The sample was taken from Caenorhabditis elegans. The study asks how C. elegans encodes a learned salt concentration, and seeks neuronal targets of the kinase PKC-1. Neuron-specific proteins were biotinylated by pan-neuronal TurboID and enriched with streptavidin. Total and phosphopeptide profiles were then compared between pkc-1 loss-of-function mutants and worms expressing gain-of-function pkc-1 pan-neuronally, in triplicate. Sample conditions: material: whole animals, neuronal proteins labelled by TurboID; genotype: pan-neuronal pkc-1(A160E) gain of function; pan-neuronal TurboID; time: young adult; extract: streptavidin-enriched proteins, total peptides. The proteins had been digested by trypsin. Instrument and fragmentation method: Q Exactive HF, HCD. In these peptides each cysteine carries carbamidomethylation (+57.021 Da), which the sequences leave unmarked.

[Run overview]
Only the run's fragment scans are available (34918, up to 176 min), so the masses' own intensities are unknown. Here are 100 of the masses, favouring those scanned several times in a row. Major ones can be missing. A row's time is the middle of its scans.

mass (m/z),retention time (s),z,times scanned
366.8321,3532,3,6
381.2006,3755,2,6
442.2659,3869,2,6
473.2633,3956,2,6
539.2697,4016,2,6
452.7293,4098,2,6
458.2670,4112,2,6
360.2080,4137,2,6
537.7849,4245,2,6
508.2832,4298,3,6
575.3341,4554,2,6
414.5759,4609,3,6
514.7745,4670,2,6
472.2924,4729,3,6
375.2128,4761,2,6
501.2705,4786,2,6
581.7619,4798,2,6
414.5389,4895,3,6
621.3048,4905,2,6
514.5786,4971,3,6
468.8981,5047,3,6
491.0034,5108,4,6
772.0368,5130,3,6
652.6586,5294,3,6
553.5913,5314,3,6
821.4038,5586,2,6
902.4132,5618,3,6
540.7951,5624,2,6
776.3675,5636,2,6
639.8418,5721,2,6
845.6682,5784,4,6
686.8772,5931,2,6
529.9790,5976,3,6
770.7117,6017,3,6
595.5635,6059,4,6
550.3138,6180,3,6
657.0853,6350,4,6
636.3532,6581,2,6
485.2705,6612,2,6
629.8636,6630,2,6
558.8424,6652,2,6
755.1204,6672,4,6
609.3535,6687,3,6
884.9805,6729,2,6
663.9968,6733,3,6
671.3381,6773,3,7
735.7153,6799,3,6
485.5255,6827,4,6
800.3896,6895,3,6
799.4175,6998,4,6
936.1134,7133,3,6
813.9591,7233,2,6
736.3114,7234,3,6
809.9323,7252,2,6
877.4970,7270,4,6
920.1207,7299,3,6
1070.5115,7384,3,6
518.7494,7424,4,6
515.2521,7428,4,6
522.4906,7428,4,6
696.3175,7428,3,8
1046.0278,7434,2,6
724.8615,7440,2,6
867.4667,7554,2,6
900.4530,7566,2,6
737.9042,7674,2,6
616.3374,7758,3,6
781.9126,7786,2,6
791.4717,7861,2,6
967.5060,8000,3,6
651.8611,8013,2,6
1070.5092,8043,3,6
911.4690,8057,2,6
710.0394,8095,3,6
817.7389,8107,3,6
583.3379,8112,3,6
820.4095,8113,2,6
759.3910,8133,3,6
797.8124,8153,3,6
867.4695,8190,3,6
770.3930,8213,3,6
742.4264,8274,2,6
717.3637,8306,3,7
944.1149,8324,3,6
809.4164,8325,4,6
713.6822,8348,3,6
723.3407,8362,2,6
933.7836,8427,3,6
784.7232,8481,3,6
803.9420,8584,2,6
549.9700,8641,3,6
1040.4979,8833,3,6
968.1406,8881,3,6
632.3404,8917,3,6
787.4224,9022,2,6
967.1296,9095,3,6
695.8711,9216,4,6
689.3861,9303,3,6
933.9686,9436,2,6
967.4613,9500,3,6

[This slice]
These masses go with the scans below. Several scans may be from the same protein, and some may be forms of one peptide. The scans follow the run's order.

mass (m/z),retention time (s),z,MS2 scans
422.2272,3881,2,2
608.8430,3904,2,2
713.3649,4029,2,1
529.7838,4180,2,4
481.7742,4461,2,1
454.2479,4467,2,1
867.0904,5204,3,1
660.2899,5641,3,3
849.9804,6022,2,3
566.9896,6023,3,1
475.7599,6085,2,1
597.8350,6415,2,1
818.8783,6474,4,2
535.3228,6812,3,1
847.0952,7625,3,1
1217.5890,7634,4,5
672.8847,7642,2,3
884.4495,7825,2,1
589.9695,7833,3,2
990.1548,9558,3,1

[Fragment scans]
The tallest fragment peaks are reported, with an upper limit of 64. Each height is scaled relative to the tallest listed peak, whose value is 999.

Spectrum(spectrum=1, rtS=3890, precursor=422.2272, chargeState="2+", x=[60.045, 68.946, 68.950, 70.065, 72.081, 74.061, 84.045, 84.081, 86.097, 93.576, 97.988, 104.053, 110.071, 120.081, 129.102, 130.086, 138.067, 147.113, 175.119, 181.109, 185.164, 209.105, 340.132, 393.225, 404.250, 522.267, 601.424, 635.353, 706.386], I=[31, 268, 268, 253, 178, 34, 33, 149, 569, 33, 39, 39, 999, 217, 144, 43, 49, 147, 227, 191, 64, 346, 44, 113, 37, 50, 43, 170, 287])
Top hit: HAIEAFR [99%]
Protein: Large ribosomal subunit protein uL16 (rpl-10L, Q09533)
Peak assignments: 110.071 = H immonium; 86.097 = L/I immonium; 209.105 = b2; 706.386 = y6; 175.119 = y1; 120.081 = F immonium; 181.109 = a2; 635.353 = y5; 393.225 = y3; 522.267 = b5; 84.045 = E-H2O immonium

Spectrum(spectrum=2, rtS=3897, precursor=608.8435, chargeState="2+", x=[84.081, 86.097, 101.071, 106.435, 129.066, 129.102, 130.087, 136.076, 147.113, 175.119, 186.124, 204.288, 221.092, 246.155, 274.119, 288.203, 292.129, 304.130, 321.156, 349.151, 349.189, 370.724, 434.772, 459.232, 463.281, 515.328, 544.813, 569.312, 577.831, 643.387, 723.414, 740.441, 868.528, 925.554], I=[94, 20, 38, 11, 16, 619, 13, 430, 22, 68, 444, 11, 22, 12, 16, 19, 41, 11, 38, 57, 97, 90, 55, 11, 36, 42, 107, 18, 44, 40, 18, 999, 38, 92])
Top hit: GAYGKPQGLVAR [99%]
Protein: Large ribosomal subunit protein uL16 (rpl-10L, Q09533)
Peak assignments: 740.441 = y7; 186.124 = internal GK; 136.076 = Y immonium; 544.813 = y10^2; 349.189 = internal YGK; 84.081 = K-NH3 immonium; 925.554 = y9; 370.724 = y7^2; 175.119 = y1; 349.151 = b4; 434.772 = y8^2; 515.328 = y5; 292.129 = b3; 643.387 = y6; 868.528 = y8; 321.156 = a4; 101.071 = a2; 463.281 = y9^2; 221.092 = internal YG; 86.097 = L/I immonium; 723.414 = y7-NH3; 129.066 = b2; 274.119 = b3-H2O; 246.155 = y2; 459.232 = b5-H2O

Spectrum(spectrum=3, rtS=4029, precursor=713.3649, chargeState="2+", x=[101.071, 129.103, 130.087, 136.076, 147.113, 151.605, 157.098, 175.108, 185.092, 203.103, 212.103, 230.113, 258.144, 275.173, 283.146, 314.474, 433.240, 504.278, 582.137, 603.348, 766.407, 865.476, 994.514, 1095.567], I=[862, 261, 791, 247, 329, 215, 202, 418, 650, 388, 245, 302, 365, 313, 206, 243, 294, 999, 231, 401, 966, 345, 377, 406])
Top hit: TTQTEVYVASAQK [99%]
Protein: Histidine--tRNA ligase (hars-1, P34183)
Peak assignments: 504.278 = y5; 766.407 = y7; 101.071 = Q immonium; 130.087 = y1-NH3; 185.092 = b2-H2O; 175.108 = a2; 1095.567 = y10; 603.348 = y6; 203.103 = b2; 994.514 = y9; 258.144 = y2-NH3; 865.476 = y8; 147.113 = y1; 275.173 = y2; 230.113 = internal TQ; 433.240 = y4; 129.103 = y1-H2O; 136.076 = Y immonium; 212.103 = internal TQ-H2O

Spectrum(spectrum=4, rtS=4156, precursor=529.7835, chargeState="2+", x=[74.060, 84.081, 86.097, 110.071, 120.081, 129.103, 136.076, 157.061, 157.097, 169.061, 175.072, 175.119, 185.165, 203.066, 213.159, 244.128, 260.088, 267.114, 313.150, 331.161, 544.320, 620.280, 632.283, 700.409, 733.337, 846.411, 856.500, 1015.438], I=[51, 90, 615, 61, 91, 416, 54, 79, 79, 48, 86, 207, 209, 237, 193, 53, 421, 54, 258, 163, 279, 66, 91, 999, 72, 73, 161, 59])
Top hit: SDGVGVQLQR [99%]
Protein: Large ribosomal subunit protein uL16 (rpl-10L, Q09533)
Peak assignments: 700.409 = y6; 86.097 = L/I immonium; 260.088 = b3; 129.103 = internal GV-CO; 544.320 = y4; 203.066 = b2; 175.119 = y1; 856.500 = y8; 175.072 = a2; 157.097 = internal GV

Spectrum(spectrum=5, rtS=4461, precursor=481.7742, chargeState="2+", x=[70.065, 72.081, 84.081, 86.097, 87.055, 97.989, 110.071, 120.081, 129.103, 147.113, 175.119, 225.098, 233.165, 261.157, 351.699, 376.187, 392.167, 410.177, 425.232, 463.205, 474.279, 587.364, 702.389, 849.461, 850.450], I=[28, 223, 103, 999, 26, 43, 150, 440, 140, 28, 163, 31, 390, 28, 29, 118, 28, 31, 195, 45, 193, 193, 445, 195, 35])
Top hit: IFDLGNKR [99%]
Protein: Large ribosomal subunit protein uL16 (rpl-10L, Q09533)
Peak assignments: 86.097 = L/I immonium; 702.389 = y6; 120.081 = F immonium; 233.165 = a2; 849.461 = y7; 425.232 = y7^2; 474.279 = y4; 587.364 = y5; 175.119 = y1; 376.187 = b3; 84.081 = K-NH3 immonium; 351.699 = y6^2; 261.157 = b2; 87.055 = N immonium

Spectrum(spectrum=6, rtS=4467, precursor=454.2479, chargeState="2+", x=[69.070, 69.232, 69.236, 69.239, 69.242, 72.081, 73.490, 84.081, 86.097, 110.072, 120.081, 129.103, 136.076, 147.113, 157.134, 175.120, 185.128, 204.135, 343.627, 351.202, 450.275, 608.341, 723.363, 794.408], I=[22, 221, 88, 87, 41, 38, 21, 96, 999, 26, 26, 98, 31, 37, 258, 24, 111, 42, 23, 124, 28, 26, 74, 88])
Top hit: IADGTVFGK [99%]
Protein: Malate dehydrogenase, cytoplasmic (mdh-1, Q9UAV5)
Peak assignments: 86.097 = L/I immonium; 157.134 = a2; 351.202 = y3; 185.128 = b2; 129.103 = y1-H2O; 84.081 = K-NH3 immonium; 794.408 = y8; 723.363 = y7; 204.135 = y2; 72.081 = V immonium; 147.113 = y1; 450.275 = y4; 120.081 = F immonium; 608.341 = y6

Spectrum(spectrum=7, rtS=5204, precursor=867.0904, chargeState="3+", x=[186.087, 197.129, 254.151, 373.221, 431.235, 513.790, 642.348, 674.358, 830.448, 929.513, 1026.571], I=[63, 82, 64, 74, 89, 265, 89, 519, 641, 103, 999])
Top hit: ALEGTAVENSEDTAGQPVGVGSVAAGGR [60%]
Protein: Histidine--tRNA ligase (hars-1, P34183), if the peptide is right
Peak assignments: 1026.571 = y12; 830.448 = y10; 674.358 = y8; 513.790 = y12^2; 929.513 = y11; 642.348 = b7; 431.235 = y5; 197.129 = internal PV; 254.151 = internal PVG; 186.087 = internal GQ

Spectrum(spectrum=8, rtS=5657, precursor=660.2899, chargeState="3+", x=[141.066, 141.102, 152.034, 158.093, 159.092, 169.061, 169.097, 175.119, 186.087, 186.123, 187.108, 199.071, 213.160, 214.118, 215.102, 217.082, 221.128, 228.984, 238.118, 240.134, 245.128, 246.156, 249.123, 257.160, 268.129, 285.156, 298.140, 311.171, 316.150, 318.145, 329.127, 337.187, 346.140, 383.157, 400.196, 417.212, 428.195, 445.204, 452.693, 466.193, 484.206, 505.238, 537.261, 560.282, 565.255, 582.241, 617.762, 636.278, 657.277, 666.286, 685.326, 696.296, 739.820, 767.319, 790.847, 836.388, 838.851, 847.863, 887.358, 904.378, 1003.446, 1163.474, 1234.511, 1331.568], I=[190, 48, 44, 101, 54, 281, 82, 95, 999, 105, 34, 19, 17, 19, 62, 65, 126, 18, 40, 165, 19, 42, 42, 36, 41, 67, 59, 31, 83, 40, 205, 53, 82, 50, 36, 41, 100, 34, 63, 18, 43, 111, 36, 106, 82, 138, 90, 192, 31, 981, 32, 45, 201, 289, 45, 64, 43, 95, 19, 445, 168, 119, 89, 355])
Top hit: ANVDTFPACVHMMSNER [99%]
Protein: Large ribosomal subunit protein uL16 (rpl-10L, Q09533)
Peak assignments: 186.087 = b2; 666.286 = y11^2; 904.378 = y7; 1331.568 = y11; 767.319 = y6; 169.061 = b2-NH3; 329.127 = internal PAC; 739.820 = y12^2; 636.278 = y5; 1003.446 = y8; 582.241 = y9^2; 221.128 = internal TF-CO; 1163.474 = y9; 505.238 = y4; 186.123 = internal NV-CO; 158.093 = a2; 428.195 = internal PACV; 175.119 = y1; 847.863 = y14^2; 617.762 = y10^2; 1234.511 = y10; 316.150 = internal VDT; 169.097 = internal PA; 565.255 = internal PACVH; 285.156 = b3; 217.082 = internal DT; 452.693 = y7^2; 215.102 = internal VD; 298.140 = internal VDT-H2O; 383.157 = b4-NH3; 141.102 = internal PA-CO; 696.296 = internal PACVHM; 484.206 = b5-NH3; 838.851 = y14-H2O^2; 249.123 = internal TF; 268.129 = b3-NH3; 417.212 = internal TFPA; 257.160 = a3; 400.196 = y3-H2O; 187.108 = internal VD-CO; 657.277 = y11-H2O^2; 199.071 = internal DT-H2O; 887.358 = y7-NH3; 245.128 = internal FP; 214.118 = internal NV

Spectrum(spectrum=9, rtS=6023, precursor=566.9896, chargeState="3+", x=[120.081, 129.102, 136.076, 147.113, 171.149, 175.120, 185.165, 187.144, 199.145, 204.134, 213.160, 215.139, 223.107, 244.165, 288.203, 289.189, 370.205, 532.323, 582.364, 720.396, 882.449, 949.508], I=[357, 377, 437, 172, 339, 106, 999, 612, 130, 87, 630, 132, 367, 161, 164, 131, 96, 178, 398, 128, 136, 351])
Top hit: VIVVGNPANTNAFIAAK [90%]
Protein: Malate dehydrogenase, cytoplasmic (mdh-1, Q9UAV5)
Peak assignments: 185.165 = a2; 213.160 = b2; 582.364 = b6; 129.102 = y1-H2O; 120.081 = F immonium; 949.508 = y9; 171.149 = internal VV-CO; 532.323 = y5-NH3; 147.113 = y1; 289.189 = y3; 199.145 = internal VV

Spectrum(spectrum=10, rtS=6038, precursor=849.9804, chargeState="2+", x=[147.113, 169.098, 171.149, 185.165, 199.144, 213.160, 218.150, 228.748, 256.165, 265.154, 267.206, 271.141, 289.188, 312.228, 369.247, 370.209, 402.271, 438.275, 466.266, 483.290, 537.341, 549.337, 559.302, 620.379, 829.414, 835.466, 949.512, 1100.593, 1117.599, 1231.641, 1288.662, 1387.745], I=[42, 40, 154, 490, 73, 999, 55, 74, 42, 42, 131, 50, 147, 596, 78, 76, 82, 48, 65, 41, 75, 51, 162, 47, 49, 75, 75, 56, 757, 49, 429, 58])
The same neutral mass as scan 9, in a different charge state and at about the same time. Recurring here: that scan's b2, y1, y3 and y9.
Top hit: VIVVGNPANTNAFIAAK [99%]
Protein: Malate dehydrogenase, cytoplasmic (mdh-1, Q9UAV5)
Peak assignments: 213.160 = b2; 1117.599 = y11; 312.228 = b3; 185.165 = a2; 1288.662 = y13; 559.302 = y11^2; 171.149 = internal VV-CO; 289.188 = y3; 402.271 = y4; 369.247 = internal IVVG; 370.209 = internal VVGN; 949.512 = y9; 835.466 = y8; 199.144 = internal VV; 218.150 = y2; 549.337 = y5; 271.141 = internal VGN; 1231.641 = y12; 620.379 = y6; 147.113 = y1; 256.165 = internal VVG; 169.098 = internal PA

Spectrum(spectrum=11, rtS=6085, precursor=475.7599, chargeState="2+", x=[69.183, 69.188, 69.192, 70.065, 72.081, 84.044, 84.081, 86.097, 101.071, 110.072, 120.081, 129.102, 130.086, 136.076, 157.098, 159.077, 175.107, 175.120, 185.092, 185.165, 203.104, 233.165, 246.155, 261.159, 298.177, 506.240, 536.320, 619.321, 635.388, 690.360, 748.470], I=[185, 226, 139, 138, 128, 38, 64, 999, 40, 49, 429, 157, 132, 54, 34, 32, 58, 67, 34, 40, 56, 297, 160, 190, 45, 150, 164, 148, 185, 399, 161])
Top hit: LFAIMEAR [99%]
Protein: Histidine--tRNA ligase (hars-1, P34183)
Peak assignments: 86.097 = L/I immonium; 120.081 = F immonium; 690.360 = y6; 233.165 = a2; 261.159 = b2; 246.155 = y2; 506.240 = y4; 619.321 = y5; 175.120 = y1; 84.044 = E-H2O immonium

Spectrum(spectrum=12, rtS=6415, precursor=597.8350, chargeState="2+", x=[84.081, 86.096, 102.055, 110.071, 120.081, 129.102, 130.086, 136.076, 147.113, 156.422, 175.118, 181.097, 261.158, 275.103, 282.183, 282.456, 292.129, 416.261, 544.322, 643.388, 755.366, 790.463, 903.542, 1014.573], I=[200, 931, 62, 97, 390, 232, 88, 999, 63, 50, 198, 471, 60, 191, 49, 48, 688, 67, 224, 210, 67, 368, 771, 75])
Top hit: YQLFVQLQR [99%]
Protein: FERM domain-containing protein (frm-4, Q95Q79)
Peak assignments: 136.076 = Y immonium; 86.096 = L/I immonium; 903.542 = y7; 292.129 = b2; 120.081 = F immonium; 790.463 = y6; 544.322 = y4; 643.388 = y5; 175.118 = y1; 275.103 = b2-NH3; 1014.573 = y8-NH3; 416.261 = y3; 261.158 = internal LF

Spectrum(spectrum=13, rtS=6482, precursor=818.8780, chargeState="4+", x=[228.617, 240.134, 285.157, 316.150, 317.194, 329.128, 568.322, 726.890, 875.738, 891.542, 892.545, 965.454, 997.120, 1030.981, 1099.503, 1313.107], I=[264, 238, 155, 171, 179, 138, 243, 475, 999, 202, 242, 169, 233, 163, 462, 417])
Compared with scan 8, this peptide measures about 1293.64 Da heavier. Recurring here: that scan's b3. Shifted by that mass, divided by the ion's charge: scan 8's y7^2 to 1099.503 (y19^2 here), y11^2 to 1313.107 (y23^2 here).
Top hit: ANVDTFPACVHMMSNEREHLSSEALEAAR [60%]
Protein: Large ribosomal subunit protein uL16 (rpl-10L, Q09533), if the peptide is right
Peak assignments: 875.738 = y23^3; 1099.503 = y19^2; 1313.107 = y23^2; 317.194 = y3; 316.150 = internal VDT; 965.454 = y17^2; 1030.981 = y18^2; 285.157 = b3; 329.128 = internal PAC

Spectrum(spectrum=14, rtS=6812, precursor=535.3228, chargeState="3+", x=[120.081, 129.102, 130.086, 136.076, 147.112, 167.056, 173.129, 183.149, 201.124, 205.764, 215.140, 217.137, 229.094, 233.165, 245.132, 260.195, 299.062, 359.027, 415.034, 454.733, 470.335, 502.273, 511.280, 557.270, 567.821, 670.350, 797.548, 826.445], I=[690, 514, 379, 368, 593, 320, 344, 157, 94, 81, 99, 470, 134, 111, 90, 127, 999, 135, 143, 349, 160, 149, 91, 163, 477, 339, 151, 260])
Top hit: REAAELHTLLPLLK [99%]
Protein: Peroxiredoxin-like 2A (CELE_R53.5, Q22020)
Peak assignments: 147.112 = y1; 129.102 = y1-H2O; 567.821 = b10^2; 130.086 = y1-NH3; 454.733 = b8^2; 670.350 = b6; 557.270 = b5; 470.335 = y4; 797.548 = y7; 502.273 = b9-H2O^2; 260.195 = y2; 511.280 = b9^2

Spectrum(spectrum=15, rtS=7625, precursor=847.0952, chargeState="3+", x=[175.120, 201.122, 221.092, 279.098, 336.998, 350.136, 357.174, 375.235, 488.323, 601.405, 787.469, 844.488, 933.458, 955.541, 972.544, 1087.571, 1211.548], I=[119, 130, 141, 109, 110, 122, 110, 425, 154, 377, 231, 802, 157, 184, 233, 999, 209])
Top hit: YGEEGGKLVYDLQDQGGELLSLR [99%]
Protein: Histidine--tRNA ligase (hars-1, P34183)
Peak assignments: 1087.571 = y10; 844.488 = y8; 375.235 = y3; 601.405 = y5; 972.544 = y9; 787.469 = y7; 1211.548 = b11; 933.458 = b9; 488.323 = y4; 221.092 = b2; 201.122 = internal LS; 350.136 = b3; 175.120 = y1; 357.174 = internal DLQ; 279.098 = internal YD

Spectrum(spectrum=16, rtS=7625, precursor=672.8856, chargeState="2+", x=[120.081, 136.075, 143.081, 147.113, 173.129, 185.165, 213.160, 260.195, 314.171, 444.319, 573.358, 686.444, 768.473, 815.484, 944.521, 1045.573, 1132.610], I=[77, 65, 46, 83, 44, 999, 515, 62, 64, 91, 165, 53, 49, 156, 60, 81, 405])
Top hit: VLSTEEIEALLK [99%]
Protein: Proteasome subunit alpha type-7 (pas-4, Q95005)
Peak assignments: 185.165 = a2; 213.160 = b2; 1132.610 = y10; 573.358 = y5; 815.484 = y7; 444.319 = y4; 147.113 = y1; 1045.573 = y9; 314.171 = internal IEA; 260.195 = y2; 944.521 = y8; 686.444 = y6

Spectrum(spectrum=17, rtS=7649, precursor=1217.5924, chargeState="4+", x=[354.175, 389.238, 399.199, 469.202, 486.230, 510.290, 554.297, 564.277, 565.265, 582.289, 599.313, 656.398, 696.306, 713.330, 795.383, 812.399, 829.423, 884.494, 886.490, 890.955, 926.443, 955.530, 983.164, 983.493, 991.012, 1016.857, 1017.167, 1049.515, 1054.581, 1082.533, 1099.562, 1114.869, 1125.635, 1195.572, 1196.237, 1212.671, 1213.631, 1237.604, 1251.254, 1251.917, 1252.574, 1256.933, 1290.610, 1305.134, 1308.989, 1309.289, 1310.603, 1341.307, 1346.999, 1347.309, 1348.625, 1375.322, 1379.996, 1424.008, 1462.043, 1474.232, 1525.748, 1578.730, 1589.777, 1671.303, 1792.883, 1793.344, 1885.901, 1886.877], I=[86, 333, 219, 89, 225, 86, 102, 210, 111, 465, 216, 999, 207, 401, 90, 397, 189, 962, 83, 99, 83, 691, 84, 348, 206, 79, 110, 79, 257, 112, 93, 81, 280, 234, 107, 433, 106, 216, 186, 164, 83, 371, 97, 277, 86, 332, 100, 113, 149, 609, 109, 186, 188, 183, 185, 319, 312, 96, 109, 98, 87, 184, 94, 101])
Top hit: unidentified

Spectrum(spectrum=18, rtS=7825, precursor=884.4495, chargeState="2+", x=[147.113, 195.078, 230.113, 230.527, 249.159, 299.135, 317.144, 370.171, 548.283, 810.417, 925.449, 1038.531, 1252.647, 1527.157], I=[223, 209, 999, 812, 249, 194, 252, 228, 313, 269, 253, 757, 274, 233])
Top hit: TQSAQTILDYVCQLK [99%]
Protein: FERM domain-containing protein (frm-4, Q95Q79)
Peak assignments: 230.113 = b2; 1038.531 = y8; 548.283 = y4; 1252.647 = y10; 810.417 = y6; 925.449 = y7; 317.144 = b3; 370.171 = b4-H2O; 147.113 = y1; 299.135 = b3-H2O

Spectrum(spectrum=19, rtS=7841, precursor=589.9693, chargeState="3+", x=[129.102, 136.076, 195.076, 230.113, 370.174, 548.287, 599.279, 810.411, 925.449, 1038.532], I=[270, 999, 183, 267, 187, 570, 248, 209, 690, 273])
The same neutral mass as scan 18, at another charge and at about the same time. Shared peaks include that scan's b2, y4, y6, y7 and y8.
Top hit: TQSAQTILDYVCQLK [90%]
Protein: FERM domain-containing protein (frm-4, Q95Q79)
Peak assignments: 136.076 = Y immonium; 925.449 = y7; 548.287 = y4; 1038.532 = y8; 129.102 = y1-H2O; 230.113 = b2; 599.279 = b6-H2O; 810.411 = y6; 370.174 = b4-H2O

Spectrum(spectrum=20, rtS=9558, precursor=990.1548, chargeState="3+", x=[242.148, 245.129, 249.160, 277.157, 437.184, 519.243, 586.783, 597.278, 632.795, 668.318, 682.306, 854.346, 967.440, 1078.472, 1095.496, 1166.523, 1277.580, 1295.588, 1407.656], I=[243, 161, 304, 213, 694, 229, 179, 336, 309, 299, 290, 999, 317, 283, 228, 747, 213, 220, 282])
Top hit: LYCPTSSAAELAALILQAQLGDYNEEK [90%]
Protein: FERM domain-containing protein (frm-4, Q95Q79)
Peak assignments: 854.346 = y7; 1166.523 = y10; 437.184 = b3; 967.440 = y8; 249.160 = a2; 682.306 = y5; 1078.472 = y9-NH3; 1407.656 = y12; 242.148 = internal LQ; 519.243 = y4; 1095.496 = y9; 277.157 = b2; 1277.580 = y11-NH3

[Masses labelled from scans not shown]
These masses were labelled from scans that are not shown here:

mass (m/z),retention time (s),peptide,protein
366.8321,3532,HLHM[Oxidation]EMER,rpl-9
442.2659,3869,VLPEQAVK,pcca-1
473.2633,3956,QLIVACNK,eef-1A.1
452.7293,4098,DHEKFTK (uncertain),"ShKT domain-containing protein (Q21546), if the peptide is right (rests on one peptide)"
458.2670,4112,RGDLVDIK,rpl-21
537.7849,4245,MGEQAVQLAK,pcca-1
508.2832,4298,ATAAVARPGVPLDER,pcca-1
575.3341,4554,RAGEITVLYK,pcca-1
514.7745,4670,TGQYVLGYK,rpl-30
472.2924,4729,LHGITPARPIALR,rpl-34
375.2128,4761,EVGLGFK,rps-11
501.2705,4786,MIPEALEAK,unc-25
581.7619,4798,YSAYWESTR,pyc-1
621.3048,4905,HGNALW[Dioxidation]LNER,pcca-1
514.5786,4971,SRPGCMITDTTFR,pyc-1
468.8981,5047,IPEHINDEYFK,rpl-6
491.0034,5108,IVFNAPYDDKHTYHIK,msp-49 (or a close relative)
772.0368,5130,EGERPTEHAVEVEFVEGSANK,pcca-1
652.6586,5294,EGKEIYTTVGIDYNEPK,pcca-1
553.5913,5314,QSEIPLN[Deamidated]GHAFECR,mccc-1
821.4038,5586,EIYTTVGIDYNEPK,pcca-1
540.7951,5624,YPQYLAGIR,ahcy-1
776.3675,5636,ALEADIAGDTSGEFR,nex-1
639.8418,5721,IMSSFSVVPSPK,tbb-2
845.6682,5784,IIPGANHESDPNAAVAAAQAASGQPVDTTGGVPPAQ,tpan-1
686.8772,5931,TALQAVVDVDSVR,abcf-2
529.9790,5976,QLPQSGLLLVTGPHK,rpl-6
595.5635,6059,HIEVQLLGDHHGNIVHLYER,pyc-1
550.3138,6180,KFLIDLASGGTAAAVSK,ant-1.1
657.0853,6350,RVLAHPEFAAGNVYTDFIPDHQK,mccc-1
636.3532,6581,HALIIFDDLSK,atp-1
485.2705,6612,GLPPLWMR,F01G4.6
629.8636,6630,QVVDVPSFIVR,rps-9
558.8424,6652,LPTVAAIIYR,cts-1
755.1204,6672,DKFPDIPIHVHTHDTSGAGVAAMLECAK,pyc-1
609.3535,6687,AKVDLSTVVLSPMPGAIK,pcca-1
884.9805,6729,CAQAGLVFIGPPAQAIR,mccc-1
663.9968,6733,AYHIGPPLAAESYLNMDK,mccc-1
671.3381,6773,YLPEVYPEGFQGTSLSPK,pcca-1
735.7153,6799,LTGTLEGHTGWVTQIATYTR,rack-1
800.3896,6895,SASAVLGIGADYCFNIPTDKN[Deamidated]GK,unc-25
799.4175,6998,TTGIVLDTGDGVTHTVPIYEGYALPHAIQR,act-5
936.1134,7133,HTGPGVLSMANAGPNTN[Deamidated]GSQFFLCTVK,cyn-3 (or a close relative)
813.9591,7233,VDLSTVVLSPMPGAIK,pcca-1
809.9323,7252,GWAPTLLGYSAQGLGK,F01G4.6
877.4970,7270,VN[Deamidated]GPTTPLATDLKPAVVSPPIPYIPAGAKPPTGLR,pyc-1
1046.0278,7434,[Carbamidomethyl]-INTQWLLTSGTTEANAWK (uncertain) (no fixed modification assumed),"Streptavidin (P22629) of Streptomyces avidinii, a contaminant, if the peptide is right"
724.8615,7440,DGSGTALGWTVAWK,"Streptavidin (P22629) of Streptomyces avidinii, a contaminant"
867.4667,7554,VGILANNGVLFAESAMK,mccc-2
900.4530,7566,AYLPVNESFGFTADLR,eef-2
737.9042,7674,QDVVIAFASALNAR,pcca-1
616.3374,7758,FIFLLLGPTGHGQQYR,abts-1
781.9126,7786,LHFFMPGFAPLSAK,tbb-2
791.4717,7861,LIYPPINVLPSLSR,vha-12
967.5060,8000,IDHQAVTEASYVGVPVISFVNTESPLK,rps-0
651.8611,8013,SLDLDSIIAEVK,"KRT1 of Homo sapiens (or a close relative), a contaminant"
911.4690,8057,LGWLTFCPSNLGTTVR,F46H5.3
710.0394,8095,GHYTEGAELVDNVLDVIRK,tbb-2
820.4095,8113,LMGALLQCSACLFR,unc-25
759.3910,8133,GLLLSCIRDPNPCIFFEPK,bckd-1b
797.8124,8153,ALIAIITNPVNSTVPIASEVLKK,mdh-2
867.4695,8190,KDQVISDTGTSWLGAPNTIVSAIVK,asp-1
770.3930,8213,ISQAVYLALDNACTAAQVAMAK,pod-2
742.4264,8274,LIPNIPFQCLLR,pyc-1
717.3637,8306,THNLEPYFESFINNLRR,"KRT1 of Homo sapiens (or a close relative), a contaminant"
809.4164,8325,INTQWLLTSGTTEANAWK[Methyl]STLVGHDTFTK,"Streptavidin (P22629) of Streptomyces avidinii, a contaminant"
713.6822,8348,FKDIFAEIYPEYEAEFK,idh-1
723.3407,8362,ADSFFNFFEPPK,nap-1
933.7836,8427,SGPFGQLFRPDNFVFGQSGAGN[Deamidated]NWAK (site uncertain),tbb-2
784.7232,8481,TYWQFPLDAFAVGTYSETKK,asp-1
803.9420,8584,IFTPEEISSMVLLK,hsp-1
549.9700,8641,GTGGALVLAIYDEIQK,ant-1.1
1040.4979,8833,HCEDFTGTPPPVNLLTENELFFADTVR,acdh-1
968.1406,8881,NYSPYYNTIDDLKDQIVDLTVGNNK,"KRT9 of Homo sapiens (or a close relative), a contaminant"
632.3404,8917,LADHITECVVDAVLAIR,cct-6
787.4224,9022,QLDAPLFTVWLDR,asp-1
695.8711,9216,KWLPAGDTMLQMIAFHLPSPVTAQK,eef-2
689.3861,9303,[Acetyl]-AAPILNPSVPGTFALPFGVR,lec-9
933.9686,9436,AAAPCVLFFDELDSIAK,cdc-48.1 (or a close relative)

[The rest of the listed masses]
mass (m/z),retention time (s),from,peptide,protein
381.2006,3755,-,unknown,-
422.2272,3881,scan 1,HAIEAFR,rpl-10L
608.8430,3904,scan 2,GAYGKPQGLVAR,rpl-10L
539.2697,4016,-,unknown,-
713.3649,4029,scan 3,TTQTEVYVASAQK,hars-1
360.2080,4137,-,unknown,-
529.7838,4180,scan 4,SDGVGVQLQR,rpl-10L
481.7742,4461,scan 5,IFDLGNKR,rpl-10L
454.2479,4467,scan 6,IADGTVFGK,mdh-1
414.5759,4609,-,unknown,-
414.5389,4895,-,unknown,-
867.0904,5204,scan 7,ALEGTAVENSEDTAGQPVGVGSVAAGGR (uncertain),"hars-1, if the peptide is right"
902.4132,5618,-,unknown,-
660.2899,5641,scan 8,ANVDTFPACVHMMSNER,rpl-10L
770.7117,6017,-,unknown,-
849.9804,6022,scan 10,VIVVGNPANTNAFIAAK,mdh-1
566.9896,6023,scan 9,VIVVGNPANTNAFIAAK,mdh-1
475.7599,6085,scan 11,LFAIMEAR,hars-1
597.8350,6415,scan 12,YQLFVQLQR,frm-4
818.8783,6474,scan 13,ANVDTFPACVHMMSNEREHLSSEALEAAR (uncertain),"rpl-10L, if the peptide is right"
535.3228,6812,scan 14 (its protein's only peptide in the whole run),REAAELHTLLPLLK,Peroxiredoxin-like 2A (Q22020) (rests on one peptide)
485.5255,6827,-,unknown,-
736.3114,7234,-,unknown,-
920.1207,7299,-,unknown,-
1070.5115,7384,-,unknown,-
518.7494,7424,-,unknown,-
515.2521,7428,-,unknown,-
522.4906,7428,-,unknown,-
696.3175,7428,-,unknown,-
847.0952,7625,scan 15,YGEEGGKLVYDLQDQGGELLSLR,hars-1
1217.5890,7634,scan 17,unknown,-
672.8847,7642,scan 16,VLSTEEIEALLK,pas-4
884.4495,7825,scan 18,TQSAQTILDYVCQLK,frm-4
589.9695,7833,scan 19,TQSAQTILDYVCQLK,frm-4
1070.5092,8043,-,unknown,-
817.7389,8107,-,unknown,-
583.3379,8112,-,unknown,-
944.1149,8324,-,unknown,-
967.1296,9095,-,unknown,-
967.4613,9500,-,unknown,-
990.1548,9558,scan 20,LYCPTSSAAELAALILQAQLGDYNEEK,frm-4

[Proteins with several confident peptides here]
- Scans 1, 2, 4, 5 and 8: 5 peptides of Large ribosomal subunit protein uL16 (rpl-10L, Q09533). These scans cover residues 33-57, 117-128, 147-153 and 192-201 of its 214 residues. Scan 13 may belong here too.
- Scans 3, 11 and 15: 3 peptides of Histidine--tRNA ligase (hars-1, P34183). These scans cover residues 113-135, 408-415 and 422-434 of its 521 residues. Scan 7 may belong here too.
- Scans 6, 9 and 10: 2 peptides of Malate dehydrogenase, cytoplasmic (mdh-1, Q9UAV5). These scans cover residues 24-32 and 126-142 of its 336 residues.
- Scans 12, 18, 19 and 20: 3 peptides of FERM domain-containing protein (frm-4, Q95Q79). These scans cover residues 48-62, 133-141 and 148-174 of its 643 residues.